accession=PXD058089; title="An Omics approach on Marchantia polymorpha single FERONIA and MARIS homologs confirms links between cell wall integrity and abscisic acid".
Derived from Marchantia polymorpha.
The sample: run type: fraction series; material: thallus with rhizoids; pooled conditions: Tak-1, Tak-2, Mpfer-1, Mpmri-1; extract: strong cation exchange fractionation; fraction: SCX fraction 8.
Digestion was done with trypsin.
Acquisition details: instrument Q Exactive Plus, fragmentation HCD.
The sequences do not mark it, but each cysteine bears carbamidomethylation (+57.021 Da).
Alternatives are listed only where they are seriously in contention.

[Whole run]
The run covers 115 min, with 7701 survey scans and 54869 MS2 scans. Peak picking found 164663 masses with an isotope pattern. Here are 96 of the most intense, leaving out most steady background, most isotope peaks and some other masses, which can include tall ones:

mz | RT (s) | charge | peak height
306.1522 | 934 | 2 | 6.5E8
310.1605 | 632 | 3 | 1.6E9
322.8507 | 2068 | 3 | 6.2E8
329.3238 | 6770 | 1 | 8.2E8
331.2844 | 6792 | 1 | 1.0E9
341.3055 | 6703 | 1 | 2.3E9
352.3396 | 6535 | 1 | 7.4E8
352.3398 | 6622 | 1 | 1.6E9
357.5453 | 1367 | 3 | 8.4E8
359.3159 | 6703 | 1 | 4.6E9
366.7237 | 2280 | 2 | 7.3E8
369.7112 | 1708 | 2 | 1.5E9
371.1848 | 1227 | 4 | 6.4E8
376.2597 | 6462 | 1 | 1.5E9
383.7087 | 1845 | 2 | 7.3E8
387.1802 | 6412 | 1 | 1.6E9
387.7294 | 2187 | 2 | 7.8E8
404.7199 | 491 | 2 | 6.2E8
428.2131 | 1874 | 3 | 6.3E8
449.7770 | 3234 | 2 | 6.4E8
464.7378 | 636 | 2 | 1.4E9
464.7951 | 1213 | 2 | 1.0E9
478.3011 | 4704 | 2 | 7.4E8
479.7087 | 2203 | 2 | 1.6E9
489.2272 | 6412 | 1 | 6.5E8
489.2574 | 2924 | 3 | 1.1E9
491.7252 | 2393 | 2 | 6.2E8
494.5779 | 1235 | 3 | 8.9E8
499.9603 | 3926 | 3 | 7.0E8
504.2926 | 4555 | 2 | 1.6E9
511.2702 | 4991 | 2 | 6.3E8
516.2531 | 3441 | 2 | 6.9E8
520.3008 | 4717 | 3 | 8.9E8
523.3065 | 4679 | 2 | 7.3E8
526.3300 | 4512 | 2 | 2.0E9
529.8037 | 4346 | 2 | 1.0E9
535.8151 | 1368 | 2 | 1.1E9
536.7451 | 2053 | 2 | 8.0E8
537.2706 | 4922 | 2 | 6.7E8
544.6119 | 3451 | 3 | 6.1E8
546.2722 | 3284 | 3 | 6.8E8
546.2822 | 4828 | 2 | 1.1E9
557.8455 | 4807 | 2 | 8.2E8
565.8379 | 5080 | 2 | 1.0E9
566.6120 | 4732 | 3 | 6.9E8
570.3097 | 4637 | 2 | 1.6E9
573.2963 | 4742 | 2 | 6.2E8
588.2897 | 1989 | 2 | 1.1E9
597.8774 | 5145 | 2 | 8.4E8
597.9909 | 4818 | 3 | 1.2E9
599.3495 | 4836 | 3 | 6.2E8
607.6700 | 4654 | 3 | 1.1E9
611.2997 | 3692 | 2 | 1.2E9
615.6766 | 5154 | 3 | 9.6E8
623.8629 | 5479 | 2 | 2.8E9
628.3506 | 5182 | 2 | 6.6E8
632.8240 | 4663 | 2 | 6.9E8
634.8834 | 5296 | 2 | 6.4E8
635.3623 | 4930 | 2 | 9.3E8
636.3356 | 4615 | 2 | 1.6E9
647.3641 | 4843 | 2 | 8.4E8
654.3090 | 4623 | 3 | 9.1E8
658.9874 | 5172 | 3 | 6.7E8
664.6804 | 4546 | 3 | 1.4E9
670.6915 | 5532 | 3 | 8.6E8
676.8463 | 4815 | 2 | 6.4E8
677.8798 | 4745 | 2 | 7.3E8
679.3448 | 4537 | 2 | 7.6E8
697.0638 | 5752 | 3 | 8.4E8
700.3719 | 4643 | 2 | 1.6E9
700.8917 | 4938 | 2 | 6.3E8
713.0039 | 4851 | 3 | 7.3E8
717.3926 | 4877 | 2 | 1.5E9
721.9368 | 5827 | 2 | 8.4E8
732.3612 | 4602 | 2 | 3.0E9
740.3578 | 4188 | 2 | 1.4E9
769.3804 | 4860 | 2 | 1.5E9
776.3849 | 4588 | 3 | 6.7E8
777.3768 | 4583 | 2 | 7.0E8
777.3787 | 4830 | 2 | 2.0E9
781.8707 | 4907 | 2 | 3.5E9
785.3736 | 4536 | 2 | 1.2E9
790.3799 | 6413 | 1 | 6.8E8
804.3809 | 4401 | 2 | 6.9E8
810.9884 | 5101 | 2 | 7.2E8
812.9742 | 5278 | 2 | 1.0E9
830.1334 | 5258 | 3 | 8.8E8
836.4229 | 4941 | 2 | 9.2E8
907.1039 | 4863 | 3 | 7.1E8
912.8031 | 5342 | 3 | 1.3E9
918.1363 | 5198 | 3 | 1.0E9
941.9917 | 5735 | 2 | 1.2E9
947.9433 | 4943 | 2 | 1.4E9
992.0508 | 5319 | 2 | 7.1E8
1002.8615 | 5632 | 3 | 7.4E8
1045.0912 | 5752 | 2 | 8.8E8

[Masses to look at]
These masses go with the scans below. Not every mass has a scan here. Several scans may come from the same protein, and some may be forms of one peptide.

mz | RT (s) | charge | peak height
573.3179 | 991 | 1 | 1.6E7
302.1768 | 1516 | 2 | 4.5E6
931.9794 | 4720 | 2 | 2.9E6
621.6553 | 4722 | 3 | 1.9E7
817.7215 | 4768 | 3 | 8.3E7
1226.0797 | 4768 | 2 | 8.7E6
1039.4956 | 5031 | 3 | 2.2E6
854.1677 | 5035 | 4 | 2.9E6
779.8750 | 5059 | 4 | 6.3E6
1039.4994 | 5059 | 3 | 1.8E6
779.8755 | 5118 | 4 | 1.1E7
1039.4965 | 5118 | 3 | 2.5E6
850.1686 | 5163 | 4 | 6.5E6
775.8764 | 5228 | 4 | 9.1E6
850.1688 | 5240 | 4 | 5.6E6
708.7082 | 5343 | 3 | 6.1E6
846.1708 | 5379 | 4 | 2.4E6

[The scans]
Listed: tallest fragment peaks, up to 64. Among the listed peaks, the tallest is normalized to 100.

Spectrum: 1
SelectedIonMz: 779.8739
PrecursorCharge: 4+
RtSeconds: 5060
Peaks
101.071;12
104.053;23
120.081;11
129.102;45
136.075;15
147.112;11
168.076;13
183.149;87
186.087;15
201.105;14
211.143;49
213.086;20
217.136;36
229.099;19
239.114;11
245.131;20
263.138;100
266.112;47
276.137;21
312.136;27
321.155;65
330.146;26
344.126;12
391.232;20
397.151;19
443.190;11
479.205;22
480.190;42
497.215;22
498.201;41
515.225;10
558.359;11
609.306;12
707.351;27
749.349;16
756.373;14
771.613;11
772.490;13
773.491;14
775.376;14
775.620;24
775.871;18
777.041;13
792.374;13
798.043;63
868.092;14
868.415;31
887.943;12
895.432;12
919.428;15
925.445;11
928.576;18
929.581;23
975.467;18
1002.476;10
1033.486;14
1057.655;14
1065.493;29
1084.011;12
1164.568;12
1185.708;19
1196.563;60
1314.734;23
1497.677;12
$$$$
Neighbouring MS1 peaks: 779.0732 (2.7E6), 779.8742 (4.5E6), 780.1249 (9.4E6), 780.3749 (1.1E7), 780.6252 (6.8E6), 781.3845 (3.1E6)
Hits:
1. QGPMTPLPDMVTIHTPKEEEEFAM(+15.99)KPF 0.90
Ion assignments: 263.138 [y2]; 391.232 [y3]; 609.306 [y5]; 756.373 [y6]; 1497.677 [y12]; 749.349 [y12^2]; 975.467 [y16^2]; 1196.563 [y20^2]; 798.043 [y20^3]; 868.092 [y22^3]; 186.087 [b2]; 515.225 [b5]; 1164.568 [y20-64^2]; 168.076 [b2-18]; 266.112 [b3-17]; 397.151 [b4-17]; 497.215 [b5-18]; 498.201 [b5-17]; 707.351 [b7-18]; 919.428 [b9-18]; 101.071 [a1]; 775.376 [parent-18^4]; 775.620 [parent-17^4]; 183.149 [internal PL-28]; 201.105 [internal PM-28]; 211.143 [internal PL]; 213.086 [internal PD]; 229.099 [internal PM]; 239.114 [internal HT]; 276.137 [internal M(+15.99)K]; 312.136 [internal PMT-18]; 330.146 [internal PMT]; 344.126 [internal PDM]; 104.053 [M immonium]; 120.081 [F immonium]; 775.871 [parent-17^4 isotope]

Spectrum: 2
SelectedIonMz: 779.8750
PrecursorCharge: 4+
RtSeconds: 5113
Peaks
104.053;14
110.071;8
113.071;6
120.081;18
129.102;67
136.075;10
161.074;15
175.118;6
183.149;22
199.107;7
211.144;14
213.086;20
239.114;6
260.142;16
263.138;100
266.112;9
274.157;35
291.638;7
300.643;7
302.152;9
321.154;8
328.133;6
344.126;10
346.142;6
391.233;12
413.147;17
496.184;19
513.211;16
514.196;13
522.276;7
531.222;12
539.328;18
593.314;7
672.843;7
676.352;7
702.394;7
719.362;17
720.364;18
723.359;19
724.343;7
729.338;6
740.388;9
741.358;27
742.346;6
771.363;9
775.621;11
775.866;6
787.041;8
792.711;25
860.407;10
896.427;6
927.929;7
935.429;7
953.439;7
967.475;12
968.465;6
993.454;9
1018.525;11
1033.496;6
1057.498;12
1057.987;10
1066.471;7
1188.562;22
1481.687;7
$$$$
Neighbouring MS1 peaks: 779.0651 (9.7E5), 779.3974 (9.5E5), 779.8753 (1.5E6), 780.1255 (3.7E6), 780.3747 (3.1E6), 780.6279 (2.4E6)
Hits:
1. QGPM(+15.99)TPLPDMVTIHTPKEEEEFAMKPF 0.85
2. QGP(+15.99)MTPLPDMVTIHTPKEEEEFAMKPF 0.05
The fragments leave the site open.
Ion assignments for the leading candidate: 263.138 [y2]; 391.233 [y3]; 522.276 [y4]; 593.314 [y5]; 740.388 [y6]; 1481.687 [y12]; 860.407 [y14^2]; 967.475 [y16^2]; 1188.562 [y20^2]; 792.711 [y20^3]; 896.427 [y23^3]; 531.222 [b5]; 741.358 [b7]; 953.439 [b9]; 266.112 [b3-17]; 413.147 [b4-17]; 513.211 [b5-18]; 514.196 [b5-17]; 723.359 [b7-18]; 724.343 [b7-17]; 935.429 [b9-18]; 1066.471 [b10-18]; 775.621 [parent-17^4]; 183.149 [internal PL-28]; 199.107 [internal TP]; 211.144 [internal PL]; 213.086 [internal PD]; 239.114 [internal HT]; 260.142 [internal MK]; 328.133 [internal PM(+15.99)T-18]; 344.126 [internal PDM]; 346.142 [internal PM(+15.99)T]; 104.053 [M immonium]; 110.071 [H immonium]; 120.081 [F immonium]; 775.866 [parent-17^4 isotope]

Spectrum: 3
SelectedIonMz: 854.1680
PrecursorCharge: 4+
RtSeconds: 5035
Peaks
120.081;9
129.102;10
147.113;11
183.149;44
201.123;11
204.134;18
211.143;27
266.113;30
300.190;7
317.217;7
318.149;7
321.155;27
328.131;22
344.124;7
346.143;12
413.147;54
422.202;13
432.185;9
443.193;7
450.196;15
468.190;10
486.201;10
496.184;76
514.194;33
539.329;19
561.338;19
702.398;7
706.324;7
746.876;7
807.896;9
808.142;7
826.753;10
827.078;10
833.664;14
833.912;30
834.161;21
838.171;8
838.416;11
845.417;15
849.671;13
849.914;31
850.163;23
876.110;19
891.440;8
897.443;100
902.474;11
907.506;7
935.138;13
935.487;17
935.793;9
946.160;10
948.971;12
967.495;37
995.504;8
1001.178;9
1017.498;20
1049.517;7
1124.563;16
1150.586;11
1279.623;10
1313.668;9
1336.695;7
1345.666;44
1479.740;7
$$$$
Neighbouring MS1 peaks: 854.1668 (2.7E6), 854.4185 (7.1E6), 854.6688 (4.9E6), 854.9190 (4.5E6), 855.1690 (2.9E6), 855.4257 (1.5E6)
Hits:
1. (-17.03)-QGPM(+15.99)TPLPDMVTIHTPKEEEEFAM(+15.99)KPFIGK 0.99
Ion assignments: 147.113 [y1]; 204.134 [y2]; 317.217 [y3]; 561.338 [y5]; 907.506 [y8]; 849.914 [y14^2]; 948.971 [y16^2]; 1017.498 [y17^2]; 1124.563 [y19^2]; 826.753 [y21^3]; 1345.666 [y23^2]; 897.443 [y23^3]; 935.138 [y24^3]; 967.495 [y25^3]; 1001.178 [y26^3]; 266.113 [b3]; 413.147 [b4]; 514.194 [b5]; 129.102 [y1-18]; 300.190 [y3-17]; 1313.668 [y23-64^2]; 450.196 [b5-64]; 496.184 [b5-18]; 706.324 [b7-18]; 486.201 [a5]; 838.171 [parent-64^4]; 849.671 [parent-18^4]; 183.149 [internal PL-28]; 201.123 [internal VT]; 211.143 [internal PL]; 328.131 [internal PM(+15.99)T-18]; 344.124 [internal PDM]; 346.143 [internal PM(+15.99)T]; 443.193 [internal PM(+15.99)TP]; 120.081 [F immonium]; 838.416 [parent-64^4 isotope]

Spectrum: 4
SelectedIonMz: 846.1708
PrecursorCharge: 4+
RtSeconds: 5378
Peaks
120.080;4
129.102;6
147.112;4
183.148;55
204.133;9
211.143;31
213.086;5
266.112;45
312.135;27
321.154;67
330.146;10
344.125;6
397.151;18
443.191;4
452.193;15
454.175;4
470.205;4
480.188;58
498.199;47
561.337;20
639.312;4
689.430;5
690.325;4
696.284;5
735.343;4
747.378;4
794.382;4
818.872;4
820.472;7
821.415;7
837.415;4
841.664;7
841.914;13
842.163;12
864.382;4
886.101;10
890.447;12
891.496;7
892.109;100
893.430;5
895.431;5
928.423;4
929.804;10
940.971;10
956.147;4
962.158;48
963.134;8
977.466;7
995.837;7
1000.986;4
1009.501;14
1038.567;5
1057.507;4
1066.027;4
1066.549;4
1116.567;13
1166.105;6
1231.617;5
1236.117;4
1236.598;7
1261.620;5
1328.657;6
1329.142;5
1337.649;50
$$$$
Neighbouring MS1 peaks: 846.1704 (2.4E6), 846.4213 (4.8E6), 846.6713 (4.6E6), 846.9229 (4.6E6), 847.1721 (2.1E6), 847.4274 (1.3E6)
Relative to scan 3, the neutral mass is about 31.99 Da lighter. The peaks in common include scan 3's b3, y1, y2 and y5.
Hits:
1. (-17.03)-QGPMTPLPDMVTIHTPKEEEEFAMKPFIGK 0.99
Ion assignments: 147.112 [y1]; 204.133 [y2]; 561.337 [y5]; 689.430 [y6]; 820.472 [y7]; 1038.567 [y9]; 841.914 [y14^2]; 890.447 [y15^2]; 940.971 [y16^2]; 1009.501 [y17^2]; 1116.567 [y19^2]; 1166.105 [y20^2]; 1231.617 [y21^2]; 821.415 [y21^3]; 1337.649 [y23^2]; 892.109 [y23^3]; 929.804 [y24^3]; 962.158 [y25^3]; 995.837 [y26^3]; 266.112 [b3]; 397.151 [b4]; 498.199 [b5]; 129.102 [y1-18]; 1000.986 [y17-17^2]; 1328.657 [y23-18^2]; 1329.142 [y23-17^2]; 480.188 [b5-18]; 690.325 [b7-18]; 470.205 [a5]; 841.664 [parent-18^4]; 183.148 [internal PL-28]; 211.143 [internal PL]; 213.086 [internal PD]; 312.135 [internal PMT-18]; 330.146 [internal PMT]; 344.125 [internal PDM]; 443.191 [internal PDMV]; 120.080 [F immonium]

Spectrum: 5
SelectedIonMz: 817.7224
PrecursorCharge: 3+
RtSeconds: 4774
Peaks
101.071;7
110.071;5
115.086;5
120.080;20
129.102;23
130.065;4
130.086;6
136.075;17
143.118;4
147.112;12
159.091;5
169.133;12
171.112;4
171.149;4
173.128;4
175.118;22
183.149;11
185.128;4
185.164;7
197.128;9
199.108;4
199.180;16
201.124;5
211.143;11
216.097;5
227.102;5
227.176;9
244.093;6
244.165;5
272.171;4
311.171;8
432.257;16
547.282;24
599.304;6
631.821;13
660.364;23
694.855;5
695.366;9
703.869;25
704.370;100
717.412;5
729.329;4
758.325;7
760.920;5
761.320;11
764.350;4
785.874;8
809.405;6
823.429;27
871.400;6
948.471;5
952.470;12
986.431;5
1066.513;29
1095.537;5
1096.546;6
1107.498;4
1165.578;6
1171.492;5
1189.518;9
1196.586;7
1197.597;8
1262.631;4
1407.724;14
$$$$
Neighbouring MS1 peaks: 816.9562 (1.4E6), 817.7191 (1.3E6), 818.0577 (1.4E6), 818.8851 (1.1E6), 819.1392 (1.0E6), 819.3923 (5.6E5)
Hits:
1. FKDGYM(+15.99)ISSGSPVNEYIDSAVR 0.99
Ion assignments: 175.118 [y1]; 432.257 [y4]; 547.282 [y5]; 660.364 [y6]; 823.429 [y7]; 952.470 [y8]; 1066.513 [y9]; 1165.578 [y10]; 1262.631 [y11]; 631.821 [y11^2]; 871.400 [b7]; 1189.518 [b11]; 216.097 [b4-17^2]; 311.171 [internal PVN]; 120.080 [F immonium]; 136.075 [Y immonium]

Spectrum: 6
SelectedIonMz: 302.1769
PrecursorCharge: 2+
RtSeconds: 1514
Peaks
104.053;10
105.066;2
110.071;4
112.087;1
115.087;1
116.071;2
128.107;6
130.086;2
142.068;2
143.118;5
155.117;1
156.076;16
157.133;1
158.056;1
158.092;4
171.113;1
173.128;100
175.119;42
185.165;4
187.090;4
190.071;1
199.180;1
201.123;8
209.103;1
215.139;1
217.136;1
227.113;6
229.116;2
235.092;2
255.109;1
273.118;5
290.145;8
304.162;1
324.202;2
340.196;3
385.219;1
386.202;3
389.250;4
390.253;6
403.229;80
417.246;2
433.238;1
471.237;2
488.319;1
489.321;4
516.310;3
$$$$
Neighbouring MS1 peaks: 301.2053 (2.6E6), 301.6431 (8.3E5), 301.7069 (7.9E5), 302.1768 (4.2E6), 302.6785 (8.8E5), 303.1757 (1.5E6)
Hits: no peptide assigned

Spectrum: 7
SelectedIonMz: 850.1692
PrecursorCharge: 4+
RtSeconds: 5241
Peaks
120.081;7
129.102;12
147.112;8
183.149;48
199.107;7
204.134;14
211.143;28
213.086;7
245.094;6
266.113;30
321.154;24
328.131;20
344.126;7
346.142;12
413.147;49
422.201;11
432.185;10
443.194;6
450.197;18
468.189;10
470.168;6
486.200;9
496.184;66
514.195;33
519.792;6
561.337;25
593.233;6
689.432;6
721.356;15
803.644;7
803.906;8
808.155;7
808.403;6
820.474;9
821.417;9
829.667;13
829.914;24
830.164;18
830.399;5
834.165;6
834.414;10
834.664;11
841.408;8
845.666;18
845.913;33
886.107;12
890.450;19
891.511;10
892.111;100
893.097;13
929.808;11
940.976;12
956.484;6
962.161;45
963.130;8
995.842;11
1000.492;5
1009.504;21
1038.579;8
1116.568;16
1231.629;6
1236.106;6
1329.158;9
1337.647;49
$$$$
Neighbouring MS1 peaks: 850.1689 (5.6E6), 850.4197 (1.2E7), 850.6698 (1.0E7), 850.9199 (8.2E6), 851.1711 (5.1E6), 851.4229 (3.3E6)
Relative to scan 3, this peptide measures about 16.00 Da lighter. The peaks in common include that scan's b3, b4, b5, y1, y2 and y5. Moved by the same mass, divided by the ion's charge: that scan's y8 to 891.511, y16^2 to 940.976, y17^2 to 1009.504, y19^2 to 1116.568, y21^3 to 821.417.
Hits:
1. (-17.03)-QGPM(+15.99)TPLPDMVTIHTPKEEEEFAMKPFIGK 0.99
Ion assignments: 147.112 [y1]; 204.134 [y2]; 561.337 [y5]; 689.432 [y6]; 820.474 [y7]; 891.511 [y8]; 1038.579 [y9]; 519.792 [y9^2]; 890.450 [y15^2]; 940.976 [y16^2]; 1009.504 [y17^2]; 1116.568 [y19^2]; 1231.629 [y21^2]; 821.417 [y21^3]; 892.111 [y23^3]; 929.808 [y24^3]; 962.161 [y25^3]; 995.842 [y26^3]; 808.155 [y28^4]; 266.113 [b3]; 413.147 [b4]; 514.195 [b5]; 129.102 [y1-18]; 1000.492 [y17-18^2]; 1329.158 [y23-17^2]; 450.197 [b5-64]; 496.184 [b5-18]; 593.233 [b6-18]; 486.200 [a5]; 834.165 [parent-64^4]; 845.666 [parent-18^4]; 845.913 [parent-17^4]; 183.149 [internal PL-28]; 199.107 [internal TP]; 211.143 [internal PL]; 213.086 [internal PD]; 245.094 [internal PM(+15.99)]; 328.131 [internal PM(+15.99)T-18]; 344.126 [internal PDM]; 346.142 [internal PM(+15.99)T]; 443.194 [internal PM(+15.99)TP]; 120.081 [F immonium]; 808.403 [y28^4 isotope]; 834.414 [parent-64^4 isotope]; 834.664 [parent-64^4 2nd isotope]

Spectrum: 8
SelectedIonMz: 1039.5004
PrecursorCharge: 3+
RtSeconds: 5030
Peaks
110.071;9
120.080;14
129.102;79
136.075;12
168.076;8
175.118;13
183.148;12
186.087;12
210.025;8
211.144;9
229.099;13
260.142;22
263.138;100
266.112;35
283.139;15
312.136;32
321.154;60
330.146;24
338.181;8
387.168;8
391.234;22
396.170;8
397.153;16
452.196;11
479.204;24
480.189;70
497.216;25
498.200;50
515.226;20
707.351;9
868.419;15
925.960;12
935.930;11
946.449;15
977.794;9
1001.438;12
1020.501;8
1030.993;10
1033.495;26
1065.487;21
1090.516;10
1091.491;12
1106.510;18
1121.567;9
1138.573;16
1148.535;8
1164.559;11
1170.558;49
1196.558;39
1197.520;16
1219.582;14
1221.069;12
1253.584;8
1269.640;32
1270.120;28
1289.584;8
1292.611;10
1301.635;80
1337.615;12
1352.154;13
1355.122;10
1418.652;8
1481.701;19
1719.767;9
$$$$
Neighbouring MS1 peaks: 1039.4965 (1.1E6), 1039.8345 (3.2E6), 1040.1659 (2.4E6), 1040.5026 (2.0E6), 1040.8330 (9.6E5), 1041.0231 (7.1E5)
The same neutral mass as scan 2, in a different charge state. A modification may sit on another residue here, which would move the fragments between the two sites. Shared peaks include that scan's y2, y3 and y12.
Hits:
1. QGPMTPLPDM(+15.99)VTIHTPKEEEEFAMKPF 0.80
2. QGPMTPLPDMVTIH(+15.99)TPKEEEEFAMKPF 0.05
The fragments leave the site open.
Ion assignments for the leading candidate: 263.138 [y2]; 391.234 [y3]; 1481.701 [y12]; 1090.516 [y18^2]; 1196.558 [y20^2]; 1301.635 [y22^2]; 1352.154 [y23^2]; 186.087 [b2]; 283.139 [b3]; 515.226 [b5]; 1164.559 [y20-64^2]; 1292.611 [y22-18^2]; 168.076 [b2-18]; 266.112 [b3-17]; 396.170 [b4-18]; 397.153 [b4-17]; 497.216 [b5-18]; 498.200 [b5-17]; 707.351 [b7-18]; 1253.584 [b22-18^2]; 1289.584 [b23-17^2]; 1355.122 [b24-17^2]; 1418.652 [b25-18^2]; 1033.495 [parent-18^3]; 183.148 [internal PL-28]; 211.144 [internal PL]; 229.099 [internal PM]; 260.142 [internal MK]; 312.136 [internal PMT-18]; 330.146 [internal PMT]; 387.168 [internal GPMT]; 110.071 [H immonium]; 120.080 [F immonium]

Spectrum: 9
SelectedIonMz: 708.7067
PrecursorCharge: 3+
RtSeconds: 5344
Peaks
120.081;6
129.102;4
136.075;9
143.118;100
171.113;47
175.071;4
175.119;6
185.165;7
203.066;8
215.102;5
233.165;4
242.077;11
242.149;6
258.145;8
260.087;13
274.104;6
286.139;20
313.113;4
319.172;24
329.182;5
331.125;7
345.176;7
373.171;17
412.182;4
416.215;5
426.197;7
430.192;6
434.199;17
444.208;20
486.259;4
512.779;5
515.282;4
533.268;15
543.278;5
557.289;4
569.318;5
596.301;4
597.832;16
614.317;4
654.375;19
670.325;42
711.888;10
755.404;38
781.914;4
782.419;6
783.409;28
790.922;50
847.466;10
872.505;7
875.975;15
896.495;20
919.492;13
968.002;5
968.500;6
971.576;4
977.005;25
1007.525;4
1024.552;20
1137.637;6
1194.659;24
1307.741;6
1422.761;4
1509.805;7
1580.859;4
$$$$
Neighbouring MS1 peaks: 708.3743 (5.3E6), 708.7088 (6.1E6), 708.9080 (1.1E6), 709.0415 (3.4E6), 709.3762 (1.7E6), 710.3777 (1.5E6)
Hits:
1. AVDSGLASDLGLQLLHVDSGR as its M+1 isotope 0.99
Ion assignments: 175.119 [y1]; 319.172 [y3]; 434.199 [y4]; 533.268 [y5]; 670.325 [y6]; 783.409 [y7]; 896.495 [y8]; 1024.552 [y9]; 512.779 [y9^2]; 1137.637 [y10]; 569.318 [y10^2]; 1194.659 [y11]; 597.832 [y11^2]; 1307.741 [y12]; 654.375 [y12^2]; 1422.761 [y13]; 711.888 [y13^2]; 1509.805 [y14]; 755.404 [y14^2]; 790.922 [y15^2]; 847.466 [y16^2]; 875.975 [y17^2]; 919.492 [y18^2]; 977.005 [y19^2]; 171.113 [b2]; 286.139 [b3]; 373.171 [b4]; 430.192 [b5]; 543.278 [b6]; 614.317 [b7]; 1007.525 [y9-17]; 781.914 [y15-18^2]; 968.002 [y19-18^2]; 968.500 [y19-17^2]; 412.182 [b5-18]; 596.301 [b7-18]; 143.118 [a2]; 258.145 [a3]; 345.176 [a4]; 515.282 [a6]; 175.071 [internal DS-28]; 203.066 [internal DS]; 215.102 [internal VD]; 242.077 [internal DSG-18]; 242.149 [internal LQ]; 260.087 [internal DSG]; 274.104 [internal ASD]; 329.182 [internal SGLA]; 782.419 [y15-18^2 isotope]

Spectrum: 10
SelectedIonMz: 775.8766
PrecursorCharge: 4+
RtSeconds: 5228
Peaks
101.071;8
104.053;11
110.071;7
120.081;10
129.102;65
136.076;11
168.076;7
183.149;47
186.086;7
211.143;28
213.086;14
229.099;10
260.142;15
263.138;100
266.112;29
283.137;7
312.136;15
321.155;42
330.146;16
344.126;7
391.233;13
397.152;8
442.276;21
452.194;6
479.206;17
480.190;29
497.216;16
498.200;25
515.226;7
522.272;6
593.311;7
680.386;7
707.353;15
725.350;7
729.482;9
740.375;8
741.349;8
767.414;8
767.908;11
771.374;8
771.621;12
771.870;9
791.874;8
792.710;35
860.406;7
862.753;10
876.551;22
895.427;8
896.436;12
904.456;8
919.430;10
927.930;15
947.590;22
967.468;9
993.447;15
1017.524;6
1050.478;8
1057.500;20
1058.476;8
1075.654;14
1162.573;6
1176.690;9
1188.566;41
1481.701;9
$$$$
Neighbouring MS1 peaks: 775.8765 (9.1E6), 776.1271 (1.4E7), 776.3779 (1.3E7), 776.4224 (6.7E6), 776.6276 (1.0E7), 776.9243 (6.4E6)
Against scan 1, this peptide measures about 15.99 Da lighter. The peaks in common include scan 1's b2, b5, y2 and y3. Moved by the same mass, divided by the ion's charge: that scan's y5 to 593.311, y6 to 740.375, y12 to 1481.701, y12^2 to 741.349, y16^2 to 967.468.
Hits:
1. QGPMTPLPDMVTIHTPKEEEEFAMKPF 0.99
Ion assignments: 263.138 [y2]; 391.233 [y3]; 522.272 [y4]; 593.311 [y5]; 740.375 [y6]; 1481.701 [y12]; 741.349 [y12^2]; 791.874 [y13^2]; 860.406 [y14^2]; 967.468 [y16^2]; 1188.566 [y20^2]; 792.710 [y20^3]; 862.753 [y22^3]; 896.436 [y23^3]; 186.086 [b2]; 283.137 [b3]; 515.226 [b5]; 168.076 [b2-18]; 266.112 [b3-17]; 397.152 [b4-17]; 497.216 [b5-18]; 498.200 [b5-17]; 707.353 [b7-18]; 919.430 [b9-18]; 1050.478 [b10-18]; 101.071 [a1]; 771.374 [parent-18^4]; 771.621 [parent-17^4]; 183.149 [internal PL-28]; 211.143 [internal PL]; 213.086 [internal PD]; 229.099 [internal PM]; 260.142 [internal MK]; 312.136 [internal PMT-18]; 330.146 [internal PMT]; 344.126 [internal PDM]; 104.053 [M immonium]; 110.071 [H immonium]; 120.081 [F immonium]; 771.870 [parent-17^4 isotope]

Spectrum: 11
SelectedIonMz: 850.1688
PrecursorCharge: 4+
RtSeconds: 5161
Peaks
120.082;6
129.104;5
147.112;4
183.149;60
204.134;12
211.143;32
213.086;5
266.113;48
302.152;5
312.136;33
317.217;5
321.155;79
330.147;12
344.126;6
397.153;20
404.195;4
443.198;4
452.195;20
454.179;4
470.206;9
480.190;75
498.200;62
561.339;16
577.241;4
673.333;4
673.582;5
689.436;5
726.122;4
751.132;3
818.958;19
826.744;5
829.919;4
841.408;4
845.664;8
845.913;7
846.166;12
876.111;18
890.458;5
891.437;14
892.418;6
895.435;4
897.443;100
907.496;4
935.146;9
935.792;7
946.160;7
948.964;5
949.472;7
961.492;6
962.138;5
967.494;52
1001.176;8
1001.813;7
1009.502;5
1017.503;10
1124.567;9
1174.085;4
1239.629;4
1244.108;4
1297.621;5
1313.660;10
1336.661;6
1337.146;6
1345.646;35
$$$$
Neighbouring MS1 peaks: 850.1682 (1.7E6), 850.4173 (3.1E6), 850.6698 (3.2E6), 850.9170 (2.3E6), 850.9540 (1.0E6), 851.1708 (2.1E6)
The same precursor as scan 7. A modification may sit on another residue here, which would move the fragments between the two sites. Shared peaks include that scan's b3, y1, y2, y5 and y6.
Hits:
1. (-17.03)-QGPMTPLPDMVTIHTPKEEEEFAM(+15.99)KPFIGK 0.98
Ion assignments: 147.112 [y1]; 204.134 [y2]; 317.217 [y3]; 561.339 [y5]; 689.436 [y6]; 907.496 [y8]; 948.964 [y16^2]; 1017.503 [y17^2]; 1124.567 [y19^2]; 1174.085 [y20^2]; 1239.629 [y21^2]; 826.744 [y21^3]; 1345.646 [y23^2]; 897.443 [y23^3]; 935.146 [y24^3]; 967.494 [y25^3]; 1001.176 [y26^3]; 266.113 [b3]; 397.153 [b4]; 498.200 [b5]; 1313.660 [y23-64^2]; 1336.661 [y23-18^2]; 1337.146 [y23-17^2]; 480.190 [b5-18]; 577.241 [b6-18]; 841.408 [b16-18^2]; 470.206 [a5]; 845.664 [parent-18^4]; 845.913 [parent-17^4]; 183.149 [internal PL-28]; 211.143 [internal PL]; 213.086 [internal PD]; 312.136 [internal PMT-18]; 330.147 [internal PMT]; 344.126 [internal PDM]; 443.198 [internal PDMV]; 120.082 [F immonium]; 846.166 [parent-17^4 isotope]; 949.472 [y16^2 isotope]

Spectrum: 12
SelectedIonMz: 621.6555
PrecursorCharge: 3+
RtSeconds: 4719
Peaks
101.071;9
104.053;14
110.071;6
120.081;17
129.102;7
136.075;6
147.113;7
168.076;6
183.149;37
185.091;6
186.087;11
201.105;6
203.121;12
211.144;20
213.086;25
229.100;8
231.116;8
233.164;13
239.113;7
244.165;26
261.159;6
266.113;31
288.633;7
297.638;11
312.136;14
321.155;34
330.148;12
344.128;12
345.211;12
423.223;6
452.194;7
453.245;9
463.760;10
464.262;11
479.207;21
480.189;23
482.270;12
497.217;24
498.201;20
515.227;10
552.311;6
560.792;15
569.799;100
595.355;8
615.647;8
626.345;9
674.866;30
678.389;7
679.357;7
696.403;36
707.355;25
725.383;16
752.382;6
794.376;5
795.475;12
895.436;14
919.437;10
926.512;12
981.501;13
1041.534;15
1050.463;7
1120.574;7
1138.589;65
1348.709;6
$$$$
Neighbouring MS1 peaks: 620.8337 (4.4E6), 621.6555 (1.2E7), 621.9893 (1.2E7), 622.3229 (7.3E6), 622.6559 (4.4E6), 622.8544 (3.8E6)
Relative to scan 10, the neutral mass is about 1237.53 Da lighter. Recurring here: that scan's b2 and b5. Shifted by that mass, divided by the ion's charge: that scan's y12 to 244.165 (y2 here), y20^2 to 569.799 (y10^2 here).
Hits:
1. QGPMTPLPDMVTIHTPK 0.99
Ion assignments: 147.113 [y1]; 244.165 [y2]; 345.211 [y3]; 482.270 [y4]; 595.355 [y5]; 696.403 [y6]; 795.475 [y7]; 926.512 [y8]; 463.760 [y8^2]; 1041.534 [y9]; 1138.589 [y10]; 569.799 [y10^2]; 626.345 [y11^2]; 674.866 [y12^2]; 725.383 [y13^2]; 186.087 [b2]; 515.227 [b5]; 129.102 [y1-18]; 464.262 [y4-18]; 678.389 [y6-18]; 1120.574 [y10-18]; 560.792 [y10-18^2]; 168.076 [b2-18]; 266.113 [b3-17]; 497.217 [b5-18]; 498.201 [b5-17]; 707.355 [b7-18]; 919.437 [b9-18]; 1050.463 [b10-18]; 101.071 [a1]; 615.647 [parent-18^3]; 183.149 [internal PL-28]; 185.091 [internal PD-28]; 201.105 [internal PM-28]; 203.121 [internal MV-28]; 211.144 [internal PL]; 213.086 [internal PD]; 229.100 [internal PM]; 231.116 [internal MV]; 239.113 [internal HT]; 312.136 [internal PMT-18]; 330.148 [internal PMT]; 344.128 [internal PDM]; 423.223 [internal PLPD]; 453.245 [internal TIHT]; 104.053 [M immonium]; 110.071 [H immonium]

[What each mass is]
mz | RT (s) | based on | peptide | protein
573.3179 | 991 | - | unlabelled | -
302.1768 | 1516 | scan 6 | unlabelled | -
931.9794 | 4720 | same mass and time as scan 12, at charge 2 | QGPMTPLPDMVTIHTPK | 30S ribosomal protein S3, chloroplastic (A0A176VRR6)
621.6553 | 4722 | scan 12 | QGPMTPLPDMVTIHTPK | 30S ribosomal protein S3, chloroplastic (A0A176VRR6)
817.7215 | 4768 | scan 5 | FKDGYM(+15.99)ISSGSPVNEYIDSAVR | 30S ribosomal protein S3, chloroplastic (A0A176VRR6)
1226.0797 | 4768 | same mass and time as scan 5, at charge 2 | FKDGYM(+15.99)ISSGSPVNEYIDSAVR | 30S ribosomal protein S3, chloroplastic (A0A176VRR6)
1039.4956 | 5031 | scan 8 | QGPMTPLPDM(+15.99)VTIHTPKEEEEFAMKPF (site uncertain) | 30S ribosomal protein S3, chloroplastic (A0A176VRR6)
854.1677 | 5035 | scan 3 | (-17.03)-QGPM(+15.99)TPLPDMVTIHTPKEEEEFAM(+15.99)KPFIGK | 30S ribosomal protein S3, chloroplastic (A0A176VRR6)
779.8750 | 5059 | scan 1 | QGPMTPLPDMVTIHTPKEEEEFAM(+15.99)KPF | 30S ribosomal protein S3, chloroplastic (A0A176VRR6)
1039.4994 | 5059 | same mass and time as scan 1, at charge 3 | QGPMTPLPDMVTIHTPKEEEEFAM(+15.99)KPF | 30S ribosomal protein S3, chloroplastic (A0A176VRR6)
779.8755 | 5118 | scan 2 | QGPM(+15.99)TPLPDMVTIHTPKEEEEFAMKPF (site uncertain) | 30S ribosomal protein S3, chloroplastic (A0A176VRR6)
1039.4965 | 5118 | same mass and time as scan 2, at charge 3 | QGPM(+15.99)TPLPDMVTIHTPKEEEEFAMKPF (site uncertain) | 30S ribosomal protein S3, chloroplastic (A0A176VRR6)
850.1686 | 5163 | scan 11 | (-17.03)-QGPMTPLPDMVTIHTPKEEEEFAM(+15.99)KPFIGK | 30S ribosomal protein S3, chloroplastic (A0A176VRR6)
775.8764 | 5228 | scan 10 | QGPMTPLPDMVTIHTPKEEEEFAMKPF | 30S ribosomal protein S3, chloroplastic (A0A176VRR6)
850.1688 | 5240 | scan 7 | (-17.03)-QGPM(+15.99)TPLPDMVTIHTPKEEEEFAMKPFIGK | 30S ribosomal protein S3, chloroplastic (A0A176VRR6)
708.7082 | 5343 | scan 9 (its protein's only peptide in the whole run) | AVDSGLASDLGLQLLHVDSGR as its M+1 isotope | D-isomer specific 2-hydroxyacid dehydrogenase NAD-binding domain-containing protein (A0A176VCB6) (rests on one peptide)
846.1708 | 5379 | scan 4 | (-17.03)-QGPMTPLPDMVTIHTPKEEEEFAMKPFIGK | 30S ribosomal protein S3, chloroplastic (A0A176VRR6)

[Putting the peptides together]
- Scans 1, 2, 3, 4, 5, 7, 8, 10, 11 and 12: 4 peptides of 30S ribosomal protein S3, chloroplastic (AXG93_2930s1060, A0A176VRR6). These scans cover residues 180-201 and 226-255 of its 260 residues.